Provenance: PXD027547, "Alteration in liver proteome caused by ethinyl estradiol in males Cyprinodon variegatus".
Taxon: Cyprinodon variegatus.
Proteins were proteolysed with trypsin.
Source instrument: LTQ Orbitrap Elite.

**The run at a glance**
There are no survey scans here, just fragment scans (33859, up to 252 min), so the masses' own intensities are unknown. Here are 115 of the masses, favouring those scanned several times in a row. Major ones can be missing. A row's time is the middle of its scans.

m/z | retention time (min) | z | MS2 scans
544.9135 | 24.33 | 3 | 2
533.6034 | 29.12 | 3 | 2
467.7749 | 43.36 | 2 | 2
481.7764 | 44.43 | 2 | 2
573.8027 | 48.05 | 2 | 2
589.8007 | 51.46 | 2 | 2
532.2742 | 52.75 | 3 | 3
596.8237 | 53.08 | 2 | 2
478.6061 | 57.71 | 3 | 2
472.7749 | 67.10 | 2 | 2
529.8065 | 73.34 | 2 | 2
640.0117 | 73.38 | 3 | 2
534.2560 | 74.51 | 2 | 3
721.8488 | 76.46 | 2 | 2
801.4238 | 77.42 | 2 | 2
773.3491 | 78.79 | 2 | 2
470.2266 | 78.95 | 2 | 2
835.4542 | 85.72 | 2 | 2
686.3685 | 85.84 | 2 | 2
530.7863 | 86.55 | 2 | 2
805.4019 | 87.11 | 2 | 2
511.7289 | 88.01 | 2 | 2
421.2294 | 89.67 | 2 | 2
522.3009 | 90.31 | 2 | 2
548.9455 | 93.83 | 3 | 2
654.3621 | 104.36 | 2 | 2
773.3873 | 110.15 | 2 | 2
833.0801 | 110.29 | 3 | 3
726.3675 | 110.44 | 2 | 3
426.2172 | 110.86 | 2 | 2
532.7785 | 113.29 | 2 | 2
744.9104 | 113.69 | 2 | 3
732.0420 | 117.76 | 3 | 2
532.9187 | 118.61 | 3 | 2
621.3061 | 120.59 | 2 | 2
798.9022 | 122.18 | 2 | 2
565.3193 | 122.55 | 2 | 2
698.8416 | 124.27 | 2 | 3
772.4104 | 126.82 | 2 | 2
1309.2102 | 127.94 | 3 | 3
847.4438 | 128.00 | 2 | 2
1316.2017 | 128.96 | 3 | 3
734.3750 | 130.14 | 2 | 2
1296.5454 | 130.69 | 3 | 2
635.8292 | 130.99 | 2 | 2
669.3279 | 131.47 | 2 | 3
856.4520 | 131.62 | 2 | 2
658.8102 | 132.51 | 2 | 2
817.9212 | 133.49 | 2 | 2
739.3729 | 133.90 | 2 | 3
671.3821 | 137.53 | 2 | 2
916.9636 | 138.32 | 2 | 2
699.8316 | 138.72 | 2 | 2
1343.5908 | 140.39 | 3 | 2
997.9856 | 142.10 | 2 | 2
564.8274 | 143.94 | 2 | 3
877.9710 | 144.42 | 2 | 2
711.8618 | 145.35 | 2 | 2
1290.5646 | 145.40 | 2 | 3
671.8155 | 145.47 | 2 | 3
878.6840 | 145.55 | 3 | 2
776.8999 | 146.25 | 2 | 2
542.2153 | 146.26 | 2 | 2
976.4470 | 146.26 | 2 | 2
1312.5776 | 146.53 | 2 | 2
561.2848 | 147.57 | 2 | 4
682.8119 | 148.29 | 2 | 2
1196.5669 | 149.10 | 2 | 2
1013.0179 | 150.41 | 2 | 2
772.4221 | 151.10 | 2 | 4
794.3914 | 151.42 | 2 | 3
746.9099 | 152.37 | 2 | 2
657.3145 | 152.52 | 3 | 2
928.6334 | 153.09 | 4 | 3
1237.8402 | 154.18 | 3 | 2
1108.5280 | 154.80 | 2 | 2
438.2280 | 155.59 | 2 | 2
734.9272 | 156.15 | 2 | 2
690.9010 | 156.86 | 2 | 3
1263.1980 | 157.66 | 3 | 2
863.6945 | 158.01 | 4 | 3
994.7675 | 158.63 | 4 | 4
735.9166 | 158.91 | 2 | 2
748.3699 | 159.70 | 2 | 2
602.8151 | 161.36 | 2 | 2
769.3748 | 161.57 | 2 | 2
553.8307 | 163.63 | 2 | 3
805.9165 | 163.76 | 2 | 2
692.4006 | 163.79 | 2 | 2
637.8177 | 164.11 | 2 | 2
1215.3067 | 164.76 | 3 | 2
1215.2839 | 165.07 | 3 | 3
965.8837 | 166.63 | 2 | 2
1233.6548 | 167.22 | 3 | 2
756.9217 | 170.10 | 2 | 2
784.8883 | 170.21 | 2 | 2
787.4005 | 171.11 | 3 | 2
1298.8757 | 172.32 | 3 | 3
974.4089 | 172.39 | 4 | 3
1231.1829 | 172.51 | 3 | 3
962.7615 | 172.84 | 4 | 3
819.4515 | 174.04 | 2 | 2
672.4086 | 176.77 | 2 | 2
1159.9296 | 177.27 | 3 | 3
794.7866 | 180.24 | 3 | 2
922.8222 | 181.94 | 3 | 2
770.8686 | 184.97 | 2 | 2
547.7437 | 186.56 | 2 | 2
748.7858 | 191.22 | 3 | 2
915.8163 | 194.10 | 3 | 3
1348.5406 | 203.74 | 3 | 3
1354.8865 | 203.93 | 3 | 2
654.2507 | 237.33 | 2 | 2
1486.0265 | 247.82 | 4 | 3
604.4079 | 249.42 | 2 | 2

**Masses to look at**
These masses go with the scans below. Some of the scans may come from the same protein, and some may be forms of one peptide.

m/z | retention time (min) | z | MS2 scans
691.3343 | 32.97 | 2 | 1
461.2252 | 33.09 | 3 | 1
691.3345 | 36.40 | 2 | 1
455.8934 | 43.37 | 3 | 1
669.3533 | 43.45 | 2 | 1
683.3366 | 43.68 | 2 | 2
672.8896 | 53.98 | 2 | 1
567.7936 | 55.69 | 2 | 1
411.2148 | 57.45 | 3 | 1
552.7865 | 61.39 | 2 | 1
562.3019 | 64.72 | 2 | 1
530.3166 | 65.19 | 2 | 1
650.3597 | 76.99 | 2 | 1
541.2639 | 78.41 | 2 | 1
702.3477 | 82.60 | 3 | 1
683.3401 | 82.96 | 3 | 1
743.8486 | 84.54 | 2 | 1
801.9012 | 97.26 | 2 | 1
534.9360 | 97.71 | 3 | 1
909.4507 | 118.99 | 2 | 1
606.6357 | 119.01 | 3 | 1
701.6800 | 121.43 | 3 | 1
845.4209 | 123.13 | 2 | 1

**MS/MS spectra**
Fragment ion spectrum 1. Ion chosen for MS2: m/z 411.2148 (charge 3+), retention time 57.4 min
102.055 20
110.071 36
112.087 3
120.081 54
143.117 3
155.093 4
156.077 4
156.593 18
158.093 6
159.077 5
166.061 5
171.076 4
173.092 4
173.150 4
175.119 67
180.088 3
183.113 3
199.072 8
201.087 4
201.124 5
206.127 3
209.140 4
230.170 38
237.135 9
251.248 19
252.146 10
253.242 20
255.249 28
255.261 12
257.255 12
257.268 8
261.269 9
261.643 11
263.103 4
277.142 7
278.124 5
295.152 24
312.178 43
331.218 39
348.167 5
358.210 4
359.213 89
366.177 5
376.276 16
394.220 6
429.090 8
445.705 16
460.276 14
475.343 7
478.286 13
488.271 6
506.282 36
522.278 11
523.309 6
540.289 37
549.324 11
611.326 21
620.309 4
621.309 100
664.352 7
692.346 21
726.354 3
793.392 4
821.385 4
Best candidate: [+229.1629]-EFN[+0.9840]AEVHR (high)
Source protein: Ribosomal protein L5 (A0A3Q2CW97)
Labelled peaks: [(175.119, "y(1)"), (312.178, "y(2)"), (156.593, "y(2)++"), (206.127, "y(3)++"), (540.289, "y(4)"), (611.326, "y(5)"), (726.354, "y(6)"), (359.213, "b(1)"), (506.282, "b(2)"), (621.309, "b(3)"), (692.346, "b(4)"), (821.385, "b(5)"), (158.093, "y(1)-NH3"), (295.152, "y(2)-NH3"), (394.220, "y(3)-NH3"), (522.278, "y(4)-H2O"), (261.643, "y(4)-H2O++"), (488.271, "b(2)-H2O"), (331.218, "a(1)"), (478.286, "a(2)"), (664.352, "a(4)"), (793.392, "a(5)"), (173.092, "internal-AE-CO"), (201.087, "internal-AE"), (209.140, "internal-VH-CO"), (237.135, "internal-VH"), (263.103, "internal-FN[+0.9840]"), (348.167, "internal-EVH-H2O"), (366.177, "internal-EVH"), (102.055, "imm. E"), (110.071, "imm. H"), (112.087, "imm. R-NH3"), (120.081, "imm. F"), (230.170, "tag ion")]

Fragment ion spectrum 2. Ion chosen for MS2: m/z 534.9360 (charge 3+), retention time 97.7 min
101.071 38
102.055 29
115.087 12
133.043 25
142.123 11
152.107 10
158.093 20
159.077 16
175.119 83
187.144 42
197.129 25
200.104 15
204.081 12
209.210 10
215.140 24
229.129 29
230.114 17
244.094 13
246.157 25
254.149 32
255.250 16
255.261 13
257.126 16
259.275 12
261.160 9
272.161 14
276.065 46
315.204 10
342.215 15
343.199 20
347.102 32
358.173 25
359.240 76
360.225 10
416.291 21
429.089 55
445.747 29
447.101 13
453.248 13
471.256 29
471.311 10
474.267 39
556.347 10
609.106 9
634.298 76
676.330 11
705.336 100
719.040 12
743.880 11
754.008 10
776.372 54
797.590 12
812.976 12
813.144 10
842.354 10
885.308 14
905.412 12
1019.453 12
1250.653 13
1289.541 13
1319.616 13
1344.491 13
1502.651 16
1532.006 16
Best candidate: LTGAQINEAAC[+57.0215]DLAR (high)
Source protein: Betaine--homocysteine S-methyltransferase 1-like (A0A3Q2CUE2)
Labelled peaks: [(175.119, "y(1)"), (246.157, "y(2)"), (359.240, "y(3)"), (474.267, "y(4)"), (634.298, "y(5)"), (705.336, "y(6)"), (776.372, "y(7)"), (905.412, "y(8)"), (1019.453, "y(9)"), (215.140, "b(2)"), (272.161, "b(3)"), (343.199, "b(4)"), (471.256, "b(5)"), (158.093, "y(1)-NH3"), (229.129, "y(2)-NH3"), (342.215, "y(3)-NH3"), (197.129, "b(2)-H2O"), (254.149, "b(3)-H2O"), (453.248, "b(5)-H2O"), (187.144, "a(2)"), (315.204, "a(4)"), (159.077, "internal-TG"), (200.104, "internal-AQ"), (230.114, "internal-TGA"), (244.094, "internal-NE"), (257.126, "internal-GAQ"), (276.065, "internal-C[+57.0215]D"), (347.102, "internal-AC[+57.0215]D"), (358.173, "internal-TGAQ"), (101.071, "imm. Q"), (102.055, "imm. E"), (133.043, "imm. C(cam)")]

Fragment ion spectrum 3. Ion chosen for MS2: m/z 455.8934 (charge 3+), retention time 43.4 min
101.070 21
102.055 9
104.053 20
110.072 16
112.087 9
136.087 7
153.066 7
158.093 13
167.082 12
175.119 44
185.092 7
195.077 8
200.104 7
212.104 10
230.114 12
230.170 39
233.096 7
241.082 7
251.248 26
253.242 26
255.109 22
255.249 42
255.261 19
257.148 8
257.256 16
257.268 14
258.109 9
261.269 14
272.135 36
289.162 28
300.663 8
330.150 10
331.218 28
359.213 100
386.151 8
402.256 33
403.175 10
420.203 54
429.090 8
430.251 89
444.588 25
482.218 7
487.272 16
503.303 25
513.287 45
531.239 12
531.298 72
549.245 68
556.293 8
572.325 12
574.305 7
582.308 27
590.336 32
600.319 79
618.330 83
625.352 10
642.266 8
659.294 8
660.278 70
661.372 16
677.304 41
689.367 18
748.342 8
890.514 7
Best candidate: [+229.1629]-EATSAQEMNR (high)
Source protein: Betaine--homocysteine S-methyltransferase 1-like (A0A3Q2CUE2)
Labelled peaks: [(175.119, "y(1)"), (289.162, "y(2)"), (420.203, "y(3)"), (549.245, "y(4)"), (677.304, "y(5)"), (748.342, "y(6)"), (359.213, "b(1)"), (430.251, "b(2)"), (531.298, "b(3)"), (618.330, "b(4)"), (689.367, "b(5)"), (158.093, "y(1)-NH3"), (272.135, "y(2)-NH3"), (403.175, "y(3)-NH3"), (531.239, "y(4)-H2O"), (659.294, "y(5)-H2O"), (660.278, "y(5)-NH3"), (330.150, "y(5)-H2O++"), (513.287, "b(3)-H2O"), (600.319, "b(4)-H2O"), (331.218, "a(1)"), (402.256, "a(2)"), (503.303, "a(3)"), (590.336, "a(4)"), (661.372, "a(5)"), (200.104, "internal-AQ"), (230.114, "internal-QE-CO"), (258.109, "internal-QE"), (101.070, "imm. Q"), (102.055, "imm. E"), (104.053, "imm. M"), (112.087, "imm. R-NH3"), (230.170, "tag ion")]

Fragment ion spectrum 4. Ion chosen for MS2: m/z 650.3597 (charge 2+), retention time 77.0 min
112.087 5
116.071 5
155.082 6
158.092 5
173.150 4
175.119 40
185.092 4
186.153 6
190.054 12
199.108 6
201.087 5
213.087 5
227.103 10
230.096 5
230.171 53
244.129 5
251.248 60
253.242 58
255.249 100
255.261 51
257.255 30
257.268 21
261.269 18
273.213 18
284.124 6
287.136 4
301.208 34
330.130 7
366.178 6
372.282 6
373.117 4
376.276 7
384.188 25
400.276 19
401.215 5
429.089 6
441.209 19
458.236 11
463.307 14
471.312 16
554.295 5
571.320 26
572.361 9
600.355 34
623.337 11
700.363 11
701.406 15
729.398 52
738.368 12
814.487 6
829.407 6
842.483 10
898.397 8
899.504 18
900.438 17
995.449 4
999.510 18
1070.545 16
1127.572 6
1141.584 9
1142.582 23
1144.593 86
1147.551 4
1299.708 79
Best candidate: [+229.1629]-AVAEELGPER (high)
Source protein: a variant or close relative of Betaine--homocysteine S-methyltransferase 1-like (A0A3Q2CUE2)
Labelled peaks: [(175.119, "y(1)"), (401.215, "y(3)"), (458.236, "y(4)"), (571.320, "y(5)"), (700.363, "y(6)"), (829.407, "y(7)"), (900.438, "y(8)"), (999.510, "y(9)"), (301.208, "b(1)"), (400.276, "b(2)"), (471.312, "b(3)"), (600.355, "b(4)"), (729.398, "b(5)"), (842.483, "b(6)"), (899.504, "b(7)"), (158.092, "y(1)-NH3"), (287.136, "y(2)-NH3"), (384.188, "y(3)-NH3"), (441.209, "y(4)-NH3"), (554.295, "y(5)-NH3"), (273.213, "a(1)"), (372.282, "a(2)"), (572.361, "a(4)"), (701.406, "a(5)"), (814.487, "a(6)"), (1299.708, "p"), (284.124, "internal-GPE"), (330.130, "internal-AEE"), (112.087, "imm. R-NH3"), (230.171, "tag ion")]

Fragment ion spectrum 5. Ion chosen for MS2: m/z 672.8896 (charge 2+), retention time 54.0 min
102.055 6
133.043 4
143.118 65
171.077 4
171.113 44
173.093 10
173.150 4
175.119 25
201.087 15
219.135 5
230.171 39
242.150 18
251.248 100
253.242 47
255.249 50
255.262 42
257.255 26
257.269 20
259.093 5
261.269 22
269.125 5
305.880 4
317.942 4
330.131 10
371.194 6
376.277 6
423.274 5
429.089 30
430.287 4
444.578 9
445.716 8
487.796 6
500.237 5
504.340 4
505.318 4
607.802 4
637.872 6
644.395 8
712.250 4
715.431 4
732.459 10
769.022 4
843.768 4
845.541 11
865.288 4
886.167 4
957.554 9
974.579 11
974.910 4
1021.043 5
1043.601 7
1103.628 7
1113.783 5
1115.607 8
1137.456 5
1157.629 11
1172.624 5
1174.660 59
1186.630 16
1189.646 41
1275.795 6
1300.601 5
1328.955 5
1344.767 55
Best candidate: AVAEELAK[+229.1629]ER (high)
Source protein: Betaine--homocysteine S-methyltransferase 1-like (A0A3Q2CUE2)
Labelled peaks: [(175.119, "y(1)"), (732.459, "y(4)"), (845.541, "y(5)"), (423.274, "y(5)++"), (974.579, "y(6)"), (487.796, "y(6)++"), (1103.628, "y(7)"), (1174.660, "y(8)"), (171.113, "b(2)"), (242.150, "b(3)"), (371.194, "b(4)"), (500.237, "b(5)"), (644.395, "y(3)-NH3"), (715.431, "y(4)-NH3"), (957.554, "y(6)-NH3"), (1157.629, "y(8)-NH3"), (143.118, "a(2)"), (1344.767, "p"), (330.131, "internal-AEE"), (102.055, "imm. E"), (230.171, "tag ion")]

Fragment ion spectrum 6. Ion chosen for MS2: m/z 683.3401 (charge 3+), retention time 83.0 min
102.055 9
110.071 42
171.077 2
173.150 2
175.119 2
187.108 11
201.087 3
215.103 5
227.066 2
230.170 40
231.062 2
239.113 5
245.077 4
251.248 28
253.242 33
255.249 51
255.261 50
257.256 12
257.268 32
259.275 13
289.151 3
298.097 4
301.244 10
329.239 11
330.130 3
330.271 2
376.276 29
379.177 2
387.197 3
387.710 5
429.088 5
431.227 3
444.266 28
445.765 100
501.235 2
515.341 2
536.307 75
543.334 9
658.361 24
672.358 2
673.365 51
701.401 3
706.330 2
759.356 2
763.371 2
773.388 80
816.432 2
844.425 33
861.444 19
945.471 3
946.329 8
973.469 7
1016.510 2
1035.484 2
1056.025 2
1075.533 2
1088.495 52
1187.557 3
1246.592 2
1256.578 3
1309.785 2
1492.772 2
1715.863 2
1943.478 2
Best candidate: [+229.1629]-VDVDDAEDVSTHC[+57.0215]K[+229.1629] (high)
Source protein: Thioredoxin (A0A3Q2D297)
Labelled peaks: [(376.276, "y(1)"), (536.307, "y(2)"), (673.365, "y(3)"), (387.710, "y(4)++"), (861.444, "y(5)"), (431.227, "y(5)++"), (1075.533, "y(7)"), (329.239, "b(1)"), (444.266, "b(2)"), (543.334, "b(3)"), (658.361, "b(4)"), (773.388, "b(5)"), (844.425, "b(6)"), (973.469, "b(7)"), (1088.495, "b(8)"), (1187.557, "b(9)"), (1256.578, "b(10)-H2O"), (301.244, "a(1)"), (515.341, "a(3)"), (816.432, "a(6)"), (945.471, "a(7)"), (187.108, "internal-VS"), (201.087, "internal-AE"), (215.103, "internal-DV"), (227.066, "internal-ED-H2O"), (231.062, "internal-DD"), (239.113, "internal-TH"), (245.077, "internal-ED"), (298.097, "internal-HC[+57.0215]"), (330.130, "internal-DVD"), (102.055, "imm. E"), (110.071, "imm. H"), (230.170, "tag ion")]

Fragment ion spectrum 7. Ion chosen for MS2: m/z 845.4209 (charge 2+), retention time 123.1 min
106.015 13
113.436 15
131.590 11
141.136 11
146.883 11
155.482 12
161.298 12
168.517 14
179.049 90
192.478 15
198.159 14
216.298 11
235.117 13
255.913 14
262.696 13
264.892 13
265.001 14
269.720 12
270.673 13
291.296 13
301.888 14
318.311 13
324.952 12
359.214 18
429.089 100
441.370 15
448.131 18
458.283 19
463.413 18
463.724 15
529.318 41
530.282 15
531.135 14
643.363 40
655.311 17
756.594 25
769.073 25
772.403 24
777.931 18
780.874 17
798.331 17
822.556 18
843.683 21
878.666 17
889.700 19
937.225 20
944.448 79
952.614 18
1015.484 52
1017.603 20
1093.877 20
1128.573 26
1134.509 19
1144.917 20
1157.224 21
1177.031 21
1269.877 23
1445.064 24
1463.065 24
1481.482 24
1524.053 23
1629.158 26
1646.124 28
Best candidate: [+229.1629]-EVANEGDALVAGGVC[+57.0215] (high)
Source protein: Betaine--homocysteine S-methyltransferase 1-like (A0A3Q2CUE2)
Labelled peaks: [(179.049, "y(1)"), (359.214, "b(1)"), (458.283, "b(2)"), (529.318, "b(3)"), (643.363, "b(4)"), (772.403, "b(5)"), (944.448, "b(7)"), (1015.484, "b(8)"), (1128.573, "b(9)")]

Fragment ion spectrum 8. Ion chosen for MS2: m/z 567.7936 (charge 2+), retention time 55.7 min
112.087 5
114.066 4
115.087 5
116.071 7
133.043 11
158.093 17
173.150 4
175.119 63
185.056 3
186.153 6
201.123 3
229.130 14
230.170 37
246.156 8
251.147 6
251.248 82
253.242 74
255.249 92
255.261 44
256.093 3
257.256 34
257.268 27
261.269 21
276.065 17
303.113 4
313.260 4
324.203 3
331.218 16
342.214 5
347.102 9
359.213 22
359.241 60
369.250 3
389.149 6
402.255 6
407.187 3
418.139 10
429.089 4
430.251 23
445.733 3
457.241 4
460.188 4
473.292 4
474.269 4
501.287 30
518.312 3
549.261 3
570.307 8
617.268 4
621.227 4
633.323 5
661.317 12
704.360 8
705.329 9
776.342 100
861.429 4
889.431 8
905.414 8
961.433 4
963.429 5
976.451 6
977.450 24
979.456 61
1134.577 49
Compared with scan 2, the neutral mass is about 468.21 Da lighter. Recurring here: that scan's y(1), y(2), y(3), y(4) and y(6).
Best candidate: [+229.1629]-EAAC[+57.0215]DLAR (high)
Source protein: Betaine--homocysteine S-methyltransferase 1-like (A0A3Q2CUE2)
Labelled peaks: [(175.119, "y(1)"), (246.156, "y(2)"), (359.241, "y(3)"), (474.269, "y(4)"), (705.329, "y(6)"), (359.213, "b(1)"), (430.251, "b(2)"), (501.287, "b(3)"), (661.317, "b(4)"), (776.342, "b(5)"), (889.431, "b(6)"), (158.093, "y(1)-NH3"), (229.130, "y(2)-NH3"), (342.214, "y(3)-NH3"), (457.241, "y(4)-NH3"), (617.268, "y(5)-NH3"), (331.218, "a(1)"), (402.255, "a(2)"), (473.292, "a(3)"), (633.323, "a(4)"), (861.429, "a(6)"), (1134.577, "p"), (303.113, "internal-AAC[+57.0215]"), (347.102, "internal-AC[+57.0215]D"), (389.149, "internal-C[+57.0215]DL"), (418.139, "internal-AAC[+57.0215]D"), (460.188, "internal-AC[+57.0215]DL"), (112.087, "imm. R-NH3"), (133.043, "imm. C(cam)"), (230.170, "tag ion")]

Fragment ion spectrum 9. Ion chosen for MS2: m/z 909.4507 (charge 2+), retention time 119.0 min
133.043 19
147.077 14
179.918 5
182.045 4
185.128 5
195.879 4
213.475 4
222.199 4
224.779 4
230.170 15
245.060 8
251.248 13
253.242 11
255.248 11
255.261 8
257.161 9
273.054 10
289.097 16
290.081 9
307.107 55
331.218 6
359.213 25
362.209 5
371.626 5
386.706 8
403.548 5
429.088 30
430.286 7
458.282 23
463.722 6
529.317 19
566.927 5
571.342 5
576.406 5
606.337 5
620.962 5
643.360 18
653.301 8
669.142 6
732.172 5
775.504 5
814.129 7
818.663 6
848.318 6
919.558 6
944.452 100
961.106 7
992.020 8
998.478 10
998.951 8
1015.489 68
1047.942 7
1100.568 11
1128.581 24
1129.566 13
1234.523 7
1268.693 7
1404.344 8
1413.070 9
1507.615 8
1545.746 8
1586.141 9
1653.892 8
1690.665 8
Against scan 7, this peptide measures about 128.06 Da heavier. Shared peaks include scan 7's b(1), b(2), b(3), b(4), b(7), b(8) and b(9). Shifted by that mass: that scan's y(1) to 307.107 (y(2) here).
Best candidate: [+229.1629]-EVANEGDALVAGGVC[+57.0215]Q (high)
Source protein: Betaine--homocysteine S-methyltransferase 1-like (A0A3Q2CUE2)
Labelled peaks: [(147.077, "y(1)"), (307.107, "y(2)"), (359.213, "b(1)"), (458.282, "b(2)"), (529.317, "b(3)"), (643.360, "b(4)"), (944.452, "b(7)"), (1015.489, "b(8)"), (1128.581, "b(9)"), (289.097, "y(2)-H2O"), (290.081, "y(2)-NH3"), (331.218, "a(1)"), (430.286, "a(2)"), (185.128, "internal-AL"), (133.043, "imm. C(cam)"), (230.170, "tag ion")]

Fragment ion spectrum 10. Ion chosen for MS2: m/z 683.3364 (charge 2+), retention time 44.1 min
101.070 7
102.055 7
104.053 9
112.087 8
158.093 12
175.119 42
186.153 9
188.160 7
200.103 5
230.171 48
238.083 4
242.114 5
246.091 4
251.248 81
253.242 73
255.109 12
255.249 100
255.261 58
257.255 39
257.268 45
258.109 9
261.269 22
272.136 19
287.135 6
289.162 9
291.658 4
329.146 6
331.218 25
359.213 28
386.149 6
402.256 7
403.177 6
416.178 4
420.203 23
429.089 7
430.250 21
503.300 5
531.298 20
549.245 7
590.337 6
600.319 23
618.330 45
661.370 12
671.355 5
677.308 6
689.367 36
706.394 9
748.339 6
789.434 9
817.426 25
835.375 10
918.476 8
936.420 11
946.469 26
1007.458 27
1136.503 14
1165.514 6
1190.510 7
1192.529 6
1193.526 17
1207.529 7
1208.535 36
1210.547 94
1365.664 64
The same neutral mass as scan 3, at another charge. Shared peaks include scan 3's b(4), b(5), y(1), y(2), y(3), y(4), y(5) and y(6).
Best candidate: [+229.1629]-EATSAQEMNR (high)
Source protein: Betaine--homocysteine S-methyltransferase 1-like (A0A3Q2CUE2)
Labelled peaks: [(175.119, "y(1)"), (289.162, "y(2)"), (420.203, "y(3)"), (549.245, "y(4)"), (677.308, "y(5)"), (748.339, "y(6)"), (835.375, "y(7)"), (936.420, "y(8)"), (1007.458, "y(9)"), (359.213, "b(1)"), (430.250, "b(2)"), (531.298, "b(3)"), (618.330, "b(4)"), (689.367, "b(5)"), (817.426, "b(6)"), (946.469, "b(7)"), (158.093, "y(1)-NH3"), (272.136, "y(2)-NH3"), (403.177, "y(3)-NH3"), (600.319, "b(4)-H2O"), (671.355, "b(5)-H2O"), (331.218, "a(1)"), (402.256, "a(2)"), (503.300, "a(3)"), (590.337, "a(4)"), (661.370, "a(5)"), (789.434, "a(6)"), (918.476, "a(7)"), (1365.664, "p"), (287.135, "internal-SAQ"), (329.146, "internal-AQE"), (416.178, "internal-SAQE"), (101.070, "imm. Q"), (102.055, "imm. E"), (104.053, "imm. M"), (112.087, "imm. R-NH3"), (230.171, "tag ion")]

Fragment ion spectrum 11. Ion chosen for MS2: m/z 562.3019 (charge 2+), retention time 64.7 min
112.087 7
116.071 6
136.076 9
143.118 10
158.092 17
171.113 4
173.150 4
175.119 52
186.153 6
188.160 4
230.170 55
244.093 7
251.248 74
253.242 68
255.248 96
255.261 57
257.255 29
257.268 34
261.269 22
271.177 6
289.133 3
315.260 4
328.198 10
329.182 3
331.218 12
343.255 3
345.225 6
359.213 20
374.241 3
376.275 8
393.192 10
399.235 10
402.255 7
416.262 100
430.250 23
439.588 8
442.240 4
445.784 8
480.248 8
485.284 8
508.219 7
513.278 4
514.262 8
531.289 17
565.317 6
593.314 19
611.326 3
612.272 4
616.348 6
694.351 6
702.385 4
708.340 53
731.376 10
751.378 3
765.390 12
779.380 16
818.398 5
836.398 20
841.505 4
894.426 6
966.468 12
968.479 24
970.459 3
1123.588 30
Best candidate: [+229.1629]-EAYN[+0.9840]AGIR (high)
Source protein: Betaine--homocysteine S-methyltransferase 1-like (A0A3Q2CUE2)
Labelled peaks: [(175.119, "y(1)"), (345.225, "y(3)"), (416.262, "y(4)"), (531.289, "y(5)"), (694.351, "y(6)"), (765.390, "y(7)"), (359.213, "b(1)"), (430.250, "b(2)"), (593.314, "b(3)"), (708.340, "b(4)"), (779.380, "b(5)"), (836.398, "b(6)"), (158.092, "y(1)-NH3"), (271.177, "y(2)-NH3"), (328.198, "y(3)-NH3"), (399.235, "y(4)-NH3"), (514.262, "y(5)-NH3"), (331.218, "a(1)"), (402.255, "a(2)"), (565.317, "a(3)"), (751.378, "a(5)"), (1123.588, "p"), (244.093, "internal-N[+0.9840]AG"), (112.087, "imm. R-NH3"), (136.076, "imm. Y"), (230.170, "tag ion")]

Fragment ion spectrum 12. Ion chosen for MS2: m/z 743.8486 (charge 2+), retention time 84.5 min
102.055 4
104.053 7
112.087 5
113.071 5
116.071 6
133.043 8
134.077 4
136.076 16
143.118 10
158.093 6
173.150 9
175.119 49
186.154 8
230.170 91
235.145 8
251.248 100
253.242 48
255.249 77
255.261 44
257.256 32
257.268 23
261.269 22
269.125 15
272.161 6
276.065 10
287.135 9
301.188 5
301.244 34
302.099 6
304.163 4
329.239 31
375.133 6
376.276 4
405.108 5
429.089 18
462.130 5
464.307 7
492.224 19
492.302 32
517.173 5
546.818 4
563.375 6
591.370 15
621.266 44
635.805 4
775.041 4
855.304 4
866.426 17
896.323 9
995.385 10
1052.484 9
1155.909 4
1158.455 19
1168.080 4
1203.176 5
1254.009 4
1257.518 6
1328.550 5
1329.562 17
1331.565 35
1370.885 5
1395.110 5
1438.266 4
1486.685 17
Best candidate: [+229.1629]-VYVC[+57.0215]DEGMER (high)
Source protein: Gelsolin (A0A3Q2FZS5)
Labelled peaks: [(175.119, "y(1)"), (304.163, "y(2)"), (492.224, "y(4)"), (621.266, "y(5)"), (896.323, "y(7)"), (995.385, "y(8)"), (1158.455, "y(9)"), (329.239, "b(1)"), (492.302, "b(2)"), (591.370, "b(3)"), (866.426, "b(5)"), (1052.484, "b(7)"), (158.093, "y(1)-NH3"), (287.135, "y(2)-NH3"), (301.244, "a(1)"), (464.307, "a(2)"), (563.375, "a(3)"), (1486.685, "p"), (302.099, "internal-DEG"), (375.133, "internal-VC[+57.0215]D"), (405.108, "internal-C[+57.0215]DE"), (462.130, "internal-C[+57.0215]DEG"), (102.055, "imm. E"), (104.053, "imm. M"), (112.087, "imm. R-NH3"), (133.043, "imm. C(cam)"), (136.076, "imm. Y"), (230.170, "tag ion")]

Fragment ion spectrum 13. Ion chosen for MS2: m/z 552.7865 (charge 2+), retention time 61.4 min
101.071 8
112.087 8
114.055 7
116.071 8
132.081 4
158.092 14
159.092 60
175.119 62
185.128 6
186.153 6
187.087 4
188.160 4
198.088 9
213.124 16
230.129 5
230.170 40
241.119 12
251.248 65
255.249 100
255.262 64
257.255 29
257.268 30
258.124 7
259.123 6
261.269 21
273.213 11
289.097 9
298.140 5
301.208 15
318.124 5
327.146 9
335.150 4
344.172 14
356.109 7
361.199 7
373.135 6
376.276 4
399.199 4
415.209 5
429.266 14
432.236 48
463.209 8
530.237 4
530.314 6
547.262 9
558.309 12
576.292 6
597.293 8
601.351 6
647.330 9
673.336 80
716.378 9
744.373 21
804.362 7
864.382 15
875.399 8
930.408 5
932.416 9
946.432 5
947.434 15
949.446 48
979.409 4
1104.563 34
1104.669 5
Best candidate: [+229.1629]-AQEDAWR (high)
Source protein: Acyl-CoA thioesterase 19 (A0A3Q2GG48)
Labelled peaks: [(175.119, "y(1)"), (361.199, "y(2)"), (432.236, "y(3)"), (547.262, "y(4)"), (804.362, "y(6)"), (301.208, "b(1)"), (429.266, "b(2)"), (558.309, "b(3)"), (673.336, "b(4)"), (744.373, "b(5)"), (158.092, "y(1)-NH3"), (344.172, "y(2)-NH3"), (415.209, "y(3)-NH3"), (530.237, "y(4)-NH3"), (273.213, "a(1)"), (530.314, "a(3)"), (716.378, "a(5)"), (1104.563, "p"), (373.135, "internal-QED"), (101.071, "imm. Q"), (112.087, "imm. R-NH3"), (159.092, "imm. W"), (230.170, "tag ion")]

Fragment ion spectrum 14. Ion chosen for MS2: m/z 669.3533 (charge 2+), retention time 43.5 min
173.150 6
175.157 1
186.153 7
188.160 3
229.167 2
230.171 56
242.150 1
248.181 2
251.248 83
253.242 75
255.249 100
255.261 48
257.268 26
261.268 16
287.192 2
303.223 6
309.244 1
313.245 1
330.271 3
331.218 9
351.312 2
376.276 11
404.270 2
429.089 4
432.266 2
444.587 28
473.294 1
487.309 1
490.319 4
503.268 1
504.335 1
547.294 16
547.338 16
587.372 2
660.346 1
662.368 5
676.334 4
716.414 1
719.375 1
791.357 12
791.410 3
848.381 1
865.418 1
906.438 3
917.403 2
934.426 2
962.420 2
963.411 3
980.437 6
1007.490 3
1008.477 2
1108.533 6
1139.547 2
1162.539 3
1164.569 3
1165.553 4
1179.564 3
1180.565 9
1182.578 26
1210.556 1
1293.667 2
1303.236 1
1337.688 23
Best candidate: [+229.1629]-TTDEDGNK[+229.1629] (fairly high)
Source protein: Cytochrome P450 4V2 (A0A3Q2E6G6)
Labelled peaks: [(376.276, "y(1)"), (490.319, "y(2)"), (547.338, "y(3)"), (662.368, "y(4)"), (791.410, "y(5)"), (906.438, "y(6)"), (1007.490, "y(7)"), (331.218, "b(1)"), (432.266, "b(2)"), (547.294, "b(3)"), (676.334, "b(4)"), (791.357, "b(5)"), (848.381, "b(6)"), (962.420, "b(7)"), (473.294, "y(2)-NH3"), (303.223, "a(1)"), (404.270, "a(2)"), (934.426, "a(7)"), (660.346, "p-H2O++"), (1337.688, "p"), (230.171, "tag ion")]

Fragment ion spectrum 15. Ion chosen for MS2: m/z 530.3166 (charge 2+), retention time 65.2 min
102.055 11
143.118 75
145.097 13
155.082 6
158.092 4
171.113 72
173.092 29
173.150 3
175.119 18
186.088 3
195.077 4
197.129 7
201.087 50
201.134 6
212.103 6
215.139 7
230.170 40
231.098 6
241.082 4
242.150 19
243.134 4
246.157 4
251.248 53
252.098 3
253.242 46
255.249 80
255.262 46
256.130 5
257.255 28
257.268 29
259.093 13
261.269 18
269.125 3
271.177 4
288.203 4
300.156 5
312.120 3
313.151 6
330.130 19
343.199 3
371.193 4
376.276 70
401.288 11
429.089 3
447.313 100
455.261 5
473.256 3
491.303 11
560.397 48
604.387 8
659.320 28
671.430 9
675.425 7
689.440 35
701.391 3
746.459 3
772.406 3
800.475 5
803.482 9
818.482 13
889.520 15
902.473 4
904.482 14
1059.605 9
Compared with scan 5, the neutral mass is about 285.15 Da lighter. Recurring here: that scan's b(2), b(3) and b(4). Moved by the same mass: scan 5's y(4) to 447.313 (y(2) here), y(5) to 560.397 (y(3) here), y(6) to 689.440 (y(4) here), y(7) to 818.482 (y(5) here), y(8) to 889.520 (y(6) here).
Best candidate: AVAEELAK[+229.1629] (high)
Source protein: Betaine--homocysteine S-methyltransferase 1-like (A0A3Q2CUE2)
Labelled peaks: [(376.276, "y(1)"), (447.313, "y(2)"), (560.397, "y(3)"), (689.440, "y(4)"), (818.482, "y(5)"), (889.520, "y(6)"), (171.113, "b(2)"), (242.150, "b(3)"), (371.193, "b(4)"), (671.430, "y(4)-H2O"), (800.475, "y(5)-H2O"), (143.118, "a(2)"), (343.199, "a(4)"), (300.156, "internal-VAE"), (312.120, "internal-AEE-H2O"), (330.130, "internal-AEE"), (102.055, "imm. E"), (230.170, "tag ion")]

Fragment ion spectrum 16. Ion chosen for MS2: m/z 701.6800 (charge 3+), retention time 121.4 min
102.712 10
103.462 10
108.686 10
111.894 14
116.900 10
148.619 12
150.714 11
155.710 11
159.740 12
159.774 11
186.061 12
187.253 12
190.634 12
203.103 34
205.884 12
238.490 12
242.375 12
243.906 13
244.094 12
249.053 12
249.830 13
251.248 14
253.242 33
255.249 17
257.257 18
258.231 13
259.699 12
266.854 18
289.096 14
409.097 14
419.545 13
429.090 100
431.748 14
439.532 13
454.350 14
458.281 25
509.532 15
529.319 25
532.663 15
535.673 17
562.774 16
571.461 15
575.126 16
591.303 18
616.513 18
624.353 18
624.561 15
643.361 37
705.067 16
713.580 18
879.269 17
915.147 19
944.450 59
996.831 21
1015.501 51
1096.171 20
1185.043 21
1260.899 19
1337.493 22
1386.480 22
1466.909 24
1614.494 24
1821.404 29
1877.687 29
Compared with scan 9, the neutral mass is about 285.13 Da heavier. Shared peaks include scan 9's b(2), b(3), b(4), b(7) and b(8).
Best candidate: [+229.1629]-EVANEGDALVAGGVC[+57.0215]QTPS (medium)
Source protein: Betaine--homocysteine S-methyltransferase 1-like (A0A3Q2CUE2), if the peptide is right
Labelled peaks: [(203.103, "y(2)"), (458.281, "b(2)"), (529.319, "b(3)"), (643.361, "b(4)"), (944.450, "b(7)"), (1015.501, "b(8)")]

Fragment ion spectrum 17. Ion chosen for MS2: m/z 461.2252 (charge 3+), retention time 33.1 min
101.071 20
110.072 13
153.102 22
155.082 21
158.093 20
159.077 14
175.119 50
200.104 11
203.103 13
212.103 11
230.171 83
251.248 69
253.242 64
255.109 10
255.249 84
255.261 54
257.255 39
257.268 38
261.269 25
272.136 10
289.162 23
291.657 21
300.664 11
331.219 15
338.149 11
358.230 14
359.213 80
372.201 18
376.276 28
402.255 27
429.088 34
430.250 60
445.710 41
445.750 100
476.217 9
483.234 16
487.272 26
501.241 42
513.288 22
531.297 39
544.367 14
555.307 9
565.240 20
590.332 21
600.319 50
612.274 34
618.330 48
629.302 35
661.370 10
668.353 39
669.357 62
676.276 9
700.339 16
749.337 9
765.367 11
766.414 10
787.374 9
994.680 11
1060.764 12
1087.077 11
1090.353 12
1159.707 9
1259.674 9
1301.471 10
Relative to scan 3, the neutral mass is about 16.00 Da heavier. Shared peaks include that scan's b(1), b(2), b(3), b(4), y(1) and y(2). Shifted by that mass: scan 3's y(4) to 565.240.
Best candidate: [+229.1629]-EATSAQEM[+15.9949]NR (high)
Source protein: Betaine--homocysteine S-methyltransferase 1-like (A0A3Q2CUE2)
Labelled peaks: [(175.119, "y(1)"), (289.162, "y(2)"), (565.240, "y(4)"), (359.213, "b(1)"), (430.250, "b(2)"), (531.297, "b(3)"), (618.330, "b(4)"), (158.093, "y(1)-NH3"), (272.136, "y(2)-NH3"), (372.201, "y(3)-CH4SO"), (501.241, "y(4)-CH4SO"), (629.302, "y(5)-CH4SO"), (676.276, "y(5)-NH3"), (338.149, "y(5)-H2O++"), (700.339, "y(6)-CH4SO"), (787.374, "y(7)-CH4SO"), (513.288, "b(3)-H2O"), (600.319, "b(4)-H2O"), (331.219, "a(1)"), (402.255, "a(2)"), (590.332, "a(4)"), (101.071, "imm. Q"), (230.171, "tag ion")]

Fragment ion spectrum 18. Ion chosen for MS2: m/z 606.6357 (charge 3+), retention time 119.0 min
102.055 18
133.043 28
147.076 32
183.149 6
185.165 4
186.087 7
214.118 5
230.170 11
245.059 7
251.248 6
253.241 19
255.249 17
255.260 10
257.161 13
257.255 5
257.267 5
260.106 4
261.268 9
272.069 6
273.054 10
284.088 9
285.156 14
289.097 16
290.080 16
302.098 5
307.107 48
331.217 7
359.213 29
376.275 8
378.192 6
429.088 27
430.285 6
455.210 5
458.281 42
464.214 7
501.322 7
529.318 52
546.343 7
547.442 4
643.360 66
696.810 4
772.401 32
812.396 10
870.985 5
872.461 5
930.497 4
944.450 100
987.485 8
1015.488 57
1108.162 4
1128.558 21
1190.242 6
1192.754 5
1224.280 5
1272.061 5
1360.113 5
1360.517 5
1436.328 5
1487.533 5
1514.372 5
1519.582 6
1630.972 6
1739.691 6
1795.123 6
The same neutral mass as scan 9, at another charge and at about the same time. Shared peaks include that scan's b(1), b(2), b(3), b(4), b(7), b(8), y(1) and y(2).
Best candidate: [+229.1629]-EVANEGDALVAGGVC[+57.0215]Q (high)
Source protein: Betaine--homocysteine S-methyltransferase 1-like (A0A3Q2CUE2)
Labelled peaks: [(147.076, "y(1)"), (307.107, "y(2)"), (359.213, "b(1)"), (458.281, "b(2)"), (529.318, "b(3)"), (643.360, "b(4)"), (772.401, "b(5)"), (944.450, "b(7)"), (1015.488, "b(8)"), (289.097, "y(2)-H2O"), (290.080, "y(2)-NH3"), (812.396, "b(6)-NH3"), (331.217, "a(1)"), (430.285, "a(2)"), (501.322, "a(3)"), (186.087, "internal-AN"), (214.118, "internal-GGV"), (260.106, "internal-VC[+57.0215]"), (284.088, "internal-EGD-H2O"), (285.156, "internal-VAN"), (302.098, "internal-EGD"), (102.055, "imm. E"), (133.043, "imm. C(cam)"), (230.170, "tag ion")]

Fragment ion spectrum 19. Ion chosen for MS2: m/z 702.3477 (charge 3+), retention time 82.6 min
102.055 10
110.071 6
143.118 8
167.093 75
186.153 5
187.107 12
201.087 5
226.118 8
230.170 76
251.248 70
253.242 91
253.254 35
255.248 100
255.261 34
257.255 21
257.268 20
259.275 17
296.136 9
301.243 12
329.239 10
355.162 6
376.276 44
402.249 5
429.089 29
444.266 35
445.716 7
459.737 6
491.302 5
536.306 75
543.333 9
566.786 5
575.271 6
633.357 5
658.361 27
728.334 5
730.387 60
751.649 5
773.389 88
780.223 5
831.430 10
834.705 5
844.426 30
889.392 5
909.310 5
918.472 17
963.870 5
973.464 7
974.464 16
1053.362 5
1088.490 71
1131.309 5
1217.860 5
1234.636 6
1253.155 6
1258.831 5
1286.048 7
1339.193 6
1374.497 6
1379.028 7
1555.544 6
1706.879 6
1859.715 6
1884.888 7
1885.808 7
Relative to scan 6, this peptide measures about 57.02 Da heavier. The peaks in common include that scan's b(3), b(4), b(5), b(6), b(7), b(8), y(1) and y(2). Shifted by that mass, divided by the ion's charge: that scan's y(3) to 730.387, y(5) to 918.472, y(5)++ to 459.737.
Best candidate: [+229.1629]-VDVDDAEDVSTH[+57.0215]C[+57.0215]K[+229.1629] (fairly high)
Source protein: Thioredoxin (A0A3Q2D297)
Labelled peaks: [(376.276, "y(1)"), (536.306, "y(2)"), (730.387, "y(3)"), (831.430, "y(4)"), (918.472, "y(5)"), (459.737, "y(5)++"), (566.786, "y(7)++"), (329.239, "b(1)"), (444.266, "b(2)"), (543.333, "b(3)"), (658.361, "b(4)"), (773.389, "b(5)"), (844.426, "b(6)"), (973.464, "b(7)"), (1088.490, "b(8)"), (301.243, "a(1)"), (102.055, "imm. E"), (110.071, "imm. H"), (230.170, "tag ion")]

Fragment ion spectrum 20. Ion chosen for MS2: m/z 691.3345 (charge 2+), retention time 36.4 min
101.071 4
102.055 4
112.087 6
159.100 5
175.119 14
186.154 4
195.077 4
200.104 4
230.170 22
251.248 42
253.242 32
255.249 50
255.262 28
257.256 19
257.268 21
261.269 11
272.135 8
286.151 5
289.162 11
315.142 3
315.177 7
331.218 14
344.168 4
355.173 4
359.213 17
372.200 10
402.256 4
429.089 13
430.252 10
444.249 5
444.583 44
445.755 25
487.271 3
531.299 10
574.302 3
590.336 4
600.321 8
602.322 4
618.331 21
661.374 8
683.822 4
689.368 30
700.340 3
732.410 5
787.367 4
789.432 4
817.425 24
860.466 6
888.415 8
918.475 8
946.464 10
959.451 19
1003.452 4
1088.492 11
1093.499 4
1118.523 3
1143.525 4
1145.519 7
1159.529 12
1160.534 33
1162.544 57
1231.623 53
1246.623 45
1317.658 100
Same neutral mass as scan 17, in a different charge state, but 3 min later. Shared peaks include that scan's b(1), b(2), b(3), b(4), y(1) and y(2).
Best candidate: [+229.1629]-EATSAQEM[+15.9949]NR (high)
Source protein: Betaine--homocysteine S-methyltransferase 1-like (A0A3Q2CUE2)
Labelled peaks: [(175.119, "y(1)"), (289.162, "y(2)"), (359.213, "b(1)"), (430.252, "b(2)"), (531.299, "b(3)"), (618.331, "b(4)"), (689.368, "b(5)"), (817.425, "b(6)"), (946.464, "b(7)"), (1093.499, "b(8)"), (272.135, "y(2)-NH3"), (372.200, "y(3)-CH4SO"), (700.340, "y(6)-CH4SO"), (787.367, "y(7)-CH4SO"), (888.415, "y(8)-CH4SO"), (959.451, "y(9)-CH4SO"), (600.321, "b(4)-H2O"), (331.218, "a(1)"), (402.256, "a(2)"), (590.336, "a(4)"), (661.374, "a(5)"), (789.432, "a(6)"), (918.475, "a(7)"), (101.071, "imm. Q"), (102.055, "imm. E"), (112.087, "imm. R-NH3"), (230.170, "tag ion")]

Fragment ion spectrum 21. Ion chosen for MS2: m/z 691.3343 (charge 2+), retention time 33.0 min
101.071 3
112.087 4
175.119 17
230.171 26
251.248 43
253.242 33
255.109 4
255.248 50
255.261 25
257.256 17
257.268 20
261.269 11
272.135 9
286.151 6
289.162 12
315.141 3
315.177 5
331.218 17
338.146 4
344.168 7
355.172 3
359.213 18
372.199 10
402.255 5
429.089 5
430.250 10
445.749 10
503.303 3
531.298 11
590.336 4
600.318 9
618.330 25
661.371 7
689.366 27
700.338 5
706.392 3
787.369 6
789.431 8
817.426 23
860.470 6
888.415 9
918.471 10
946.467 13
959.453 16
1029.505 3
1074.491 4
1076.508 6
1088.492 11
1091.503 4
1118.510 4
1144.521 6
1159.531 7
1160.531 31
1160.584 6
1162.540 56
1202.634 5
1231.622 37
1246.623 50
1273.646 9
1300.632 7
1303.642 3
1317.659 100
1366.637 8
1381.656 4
The same neutral mass as scan 17, in a different charge state and at about the same time. Shared peaks include scan 17's b(1), b(2), b(3), b(4), y(1) and y(2).
Best candidate: [+229.1629]-EATSAQEM[+15.9949]NR (high)
Source protein: Betaine--homocysteine S-methyltransferase 1-like (A0A3Q2CUE2)
Labelled peaks: [(175.119, "y(1)"), (289.162, "y(2)"), (359.213, "b(1)"), (430.250, "b(2)"), (531.298, "b(3)"), (618.330, "b(4)"), (689.366, "b(5)"), (817.426, "b(6)"), (946.467, "b(7)"), (272.135, "y(2)-NH3"), (372.199, "y(3)-CH4SO"), (338.146, "y(5)-H2O++"), (700.338, "y(6)-CH4SO"), (787.369, "y(7)-CH4SO"), (888.415, "y(8)-CH4SO"), (959.453, "y(9)-CH4SO"), (600.318, "b(4)-H2O"), (1029.505, "b(8)-CH4SO"), (331.218, "a(1)"), (402.255, "a(2)"), (503.303, "a(3)"), (590.336, "a(4)"), (661.371, "a(5)"), (789.431, "a(6)"), (918.471, "a(7)"), (1381.656, "p"), (101.071, "imm. Q"), (112.087, "imm. R-NH3"), (230.171, "tag ion")]

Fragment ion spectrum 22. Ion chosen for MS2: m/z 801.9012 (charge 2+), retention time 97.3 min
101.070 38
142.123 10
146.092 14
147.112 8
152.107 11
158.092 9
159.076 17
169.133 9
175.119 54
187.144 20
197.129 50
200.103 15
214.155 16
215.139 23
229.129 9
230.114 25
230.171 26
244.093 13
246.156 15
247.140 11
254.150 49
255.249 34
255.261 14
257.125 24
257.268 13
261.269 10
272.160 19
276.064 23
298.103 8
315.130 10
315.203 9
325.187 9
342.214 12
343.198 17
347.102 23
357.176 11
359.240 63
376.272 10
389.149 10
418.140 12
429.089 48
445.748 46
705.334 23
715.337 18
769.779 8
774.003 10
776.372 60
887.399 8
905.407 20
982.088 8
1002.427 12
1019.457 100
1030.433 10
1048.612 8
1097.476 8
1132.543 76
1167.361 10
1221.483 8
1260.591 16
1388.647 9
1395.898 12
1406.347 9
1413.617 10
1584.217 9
The same neutral mass as scan 2, at another charge and at about the same time. Shared peaks include that scan's b(4), y(1), y(2), y(3), y(6), y(7), y(8) and y(9).
Best candidate: LTGAQINEAAC[+57.0215]DLAR (high)
Source protein: Betaine--homocysteine S-methyltransferase 1-like (A0A3Q2CUE2)
Labelled peaks: [(175.119, "y(1)"), (246.156, "y(2)"), (359.240, "y(3)"), (705.334, "y(6)"), (776.372, "y(7)"), (905.407, "y(8)"), (1019.457, "y(9)"), (1132.543, "y(10)"), (1260.591, "y(11)"), (1388.647, "y(13)"), (215.139, "b(2)"), (272.160, "b(3)"), (343.198, "b(4)"), (158.092, "y(1)-NH3"), (229.129, "y(2)-NH3"), (342.214, "y(3)-NH3"), (887.399, "y(8)-H2O"), (1002.427, "y(9)-NH3"), (197.129, "b(2)-H2O"), (254.150, "b(3)-H2O"), (325.187, "b(4)-H2O"), (187.144, "a(2)"), (315.203, "a(4)"), (159.076, "internal-TG"), (200.103, "internal-AQ"), (230.114, "internal-TGA"), (244.093, "internal-NE"), (257.125, "internal-GAQ"), (276.064, "internal-C[+57.0215]D"), (315.130, "internal-NEA"), (347.102, "internal-AC[+57.0215]D"), (357.176, "internal-INE"), (389.149, "internal-C[+57.0215]DL"), (418.140, "internal-AAC[+57.0215]D"), (101.070, "imm. Q")]

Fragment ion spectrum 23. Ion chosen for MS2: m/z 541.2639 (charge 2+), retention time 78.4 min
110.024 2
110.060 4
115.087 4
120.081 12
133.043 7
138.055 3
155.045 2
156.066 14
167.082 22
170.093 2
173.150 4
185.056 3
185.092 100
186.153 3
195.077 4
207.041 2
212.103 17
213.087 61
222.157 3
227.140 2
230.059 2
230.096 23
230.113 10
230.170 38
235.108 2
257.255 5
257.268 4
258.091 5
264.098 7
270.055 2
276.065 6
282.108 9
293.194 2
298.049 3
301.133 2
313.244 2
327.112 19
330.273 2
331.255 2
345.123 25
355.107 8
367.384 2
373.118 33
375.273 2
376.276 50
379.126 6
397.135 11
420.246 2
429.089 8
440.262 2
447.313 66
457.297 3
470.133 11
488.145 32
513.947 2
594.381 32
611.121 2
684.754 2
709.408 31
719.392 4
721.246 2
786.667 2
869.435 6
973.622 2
Best candidate: unknown

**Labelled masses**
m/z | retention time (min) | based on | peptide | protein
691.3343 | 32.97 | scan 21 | [+229.1629]-EATSAQEM[+15.9949]NR | Betaine--homocysteine S-methyltransferase 1-like (A0A3Q2CUE2)
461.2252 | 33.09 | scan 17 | [+229.1629]-EATSAQEM[+15.9949]NR | Betaine--homocysteine S-methyltransferase 1-like (A0A3Q2CUE2)
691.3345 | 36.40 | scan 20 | [+229.1629]-EATSAQEM[+15.9949]NR | Betaine--homocysteine S-methyltransferase 1-like (A0A3Q2CUE2)
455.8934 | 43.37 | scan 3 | [+229.1629]-EATSAQEMNR | Betaine--homocysteine S-methyltransferase 1-like (A0A3Q2CUE2)
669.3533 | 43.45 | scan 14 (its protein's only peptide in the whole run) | [+229.1629]-TTDEDGNK[+229.1629] | Cytochrome P450 4V2 (A0A3Q2E6G6) (rests on one peptide)
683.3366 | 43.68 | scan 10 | [+229.1629]-EATSAQEMNR | Betaine--homocysteine S-methyltransferase 1-like (A0A3Q2CUE2)
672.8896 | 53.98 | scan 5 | AVAEELAK[+229.1629]ER | Betaine--homocysteine S-methyltransferase 1-like (A0A3Q2CUE2)
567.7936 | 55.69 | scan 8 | [+229.1629]-EAAC[+57.0215]DLAR | Betaine--homocysteine S-methyltransferase 1-like (A0A3Q2CUE2)
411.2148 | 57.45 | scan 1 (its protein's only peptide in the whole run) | [+229.1629]-EFN[+0.9840]AEVHR | Ribosomal protein L5 (A0A3Q2CW97) (rests on one peptide)
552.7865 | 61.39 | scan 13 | [+229.1629]-AQEDAWR | Acyl-CoA thioesterase 19 (A0A3Q2GG48)
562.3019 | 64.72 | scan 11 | [+229.1629]-EAYN[+0.9840]AGIR | Betaine--homocysteine S-methyltransferase 1-like (A0A3Q2CUE2)
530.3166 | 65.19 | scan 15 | AVAEELAK[+229.1629] | Betaine--homocysteine S-methyltransferase 1-like (A0A3Q2CUE2)
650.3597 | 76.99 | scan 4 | [+229.1629]-AVAEELGPER | a variant or close relative of Betaine--homocysteine S-methyltransferase 1-like (A0A3Q2CUE2)
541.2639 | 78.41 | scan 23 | unknown | -
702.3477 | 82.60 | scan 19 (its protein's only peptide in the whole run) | [+229.1629]-VDVDDAEDVSTH[+57.0215]C[+57.0215]K[+229.1629] | Thioredoxin (A0A3Q2D297) (rests on one peptide)
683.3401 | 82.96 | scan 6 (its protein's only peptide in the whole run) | [+229.1629]-VDVDDAEDVSTHC[+57.0215]K[+229.1629] | Thioredoxin (A0A3Q2D297) (rests on one peptide)
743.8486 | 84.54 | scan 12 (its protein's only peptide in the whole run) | [+229.1629]-VYVC[+57.0215]DEGMER | Gelsolin (A0A3Q2FZS5) (rests on one peptide)
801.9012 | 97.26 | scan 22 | LTGAQINEAAC[+57.0215]DLAR | Betaine--homocysteine S-methyltransferase 1-like (A0A3Q2CUE2)
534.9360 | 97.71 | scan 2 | LTGAQINEAAC[+57.0215]DLAR | Betaine--homocysteine S-methyltransferase 1-like (A0A3Q2CUE2)
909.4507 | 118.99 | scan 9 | [+229.1629]-EVANEGDALVAGGVC[+57.0215]Q | Betaine--homocysteine S-methyltransferase 1-like (A0A3Q2CUE2)
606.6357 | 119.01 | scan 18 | [+229.1629]-EVANEGDALVAGGVC[+57.0215]Q | Betaine--homocysteine S-methyltransferase 1-like (A0A3Q2CUE2)
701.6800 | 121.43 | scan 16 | [+229.1629]-EVANEGDALVAGGVC[+57.0215]QTPS (uncertain) | Betaine--homocysteine S-methyltransferase 1-like (A0A3Q2CUE2), if the peptide is right
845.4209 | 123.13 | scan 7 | [+229.1629]-EVANEGDALVAGGVC[+57.0215] | Betaine--homocysteine S-methyltransferase 1-like (A0A3Q2CUE2)

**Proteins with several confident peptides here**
- Scans 2, 3, 4, 5, 7, 8, 9, 10, 11, 15, 17, 18, 20, 21 and 22: 9 peptides of Betaine--homocysteine S-methyltransferase 1-like (A0A3Q2CUE2) or of its close relatives. Scan 16 may belong here too.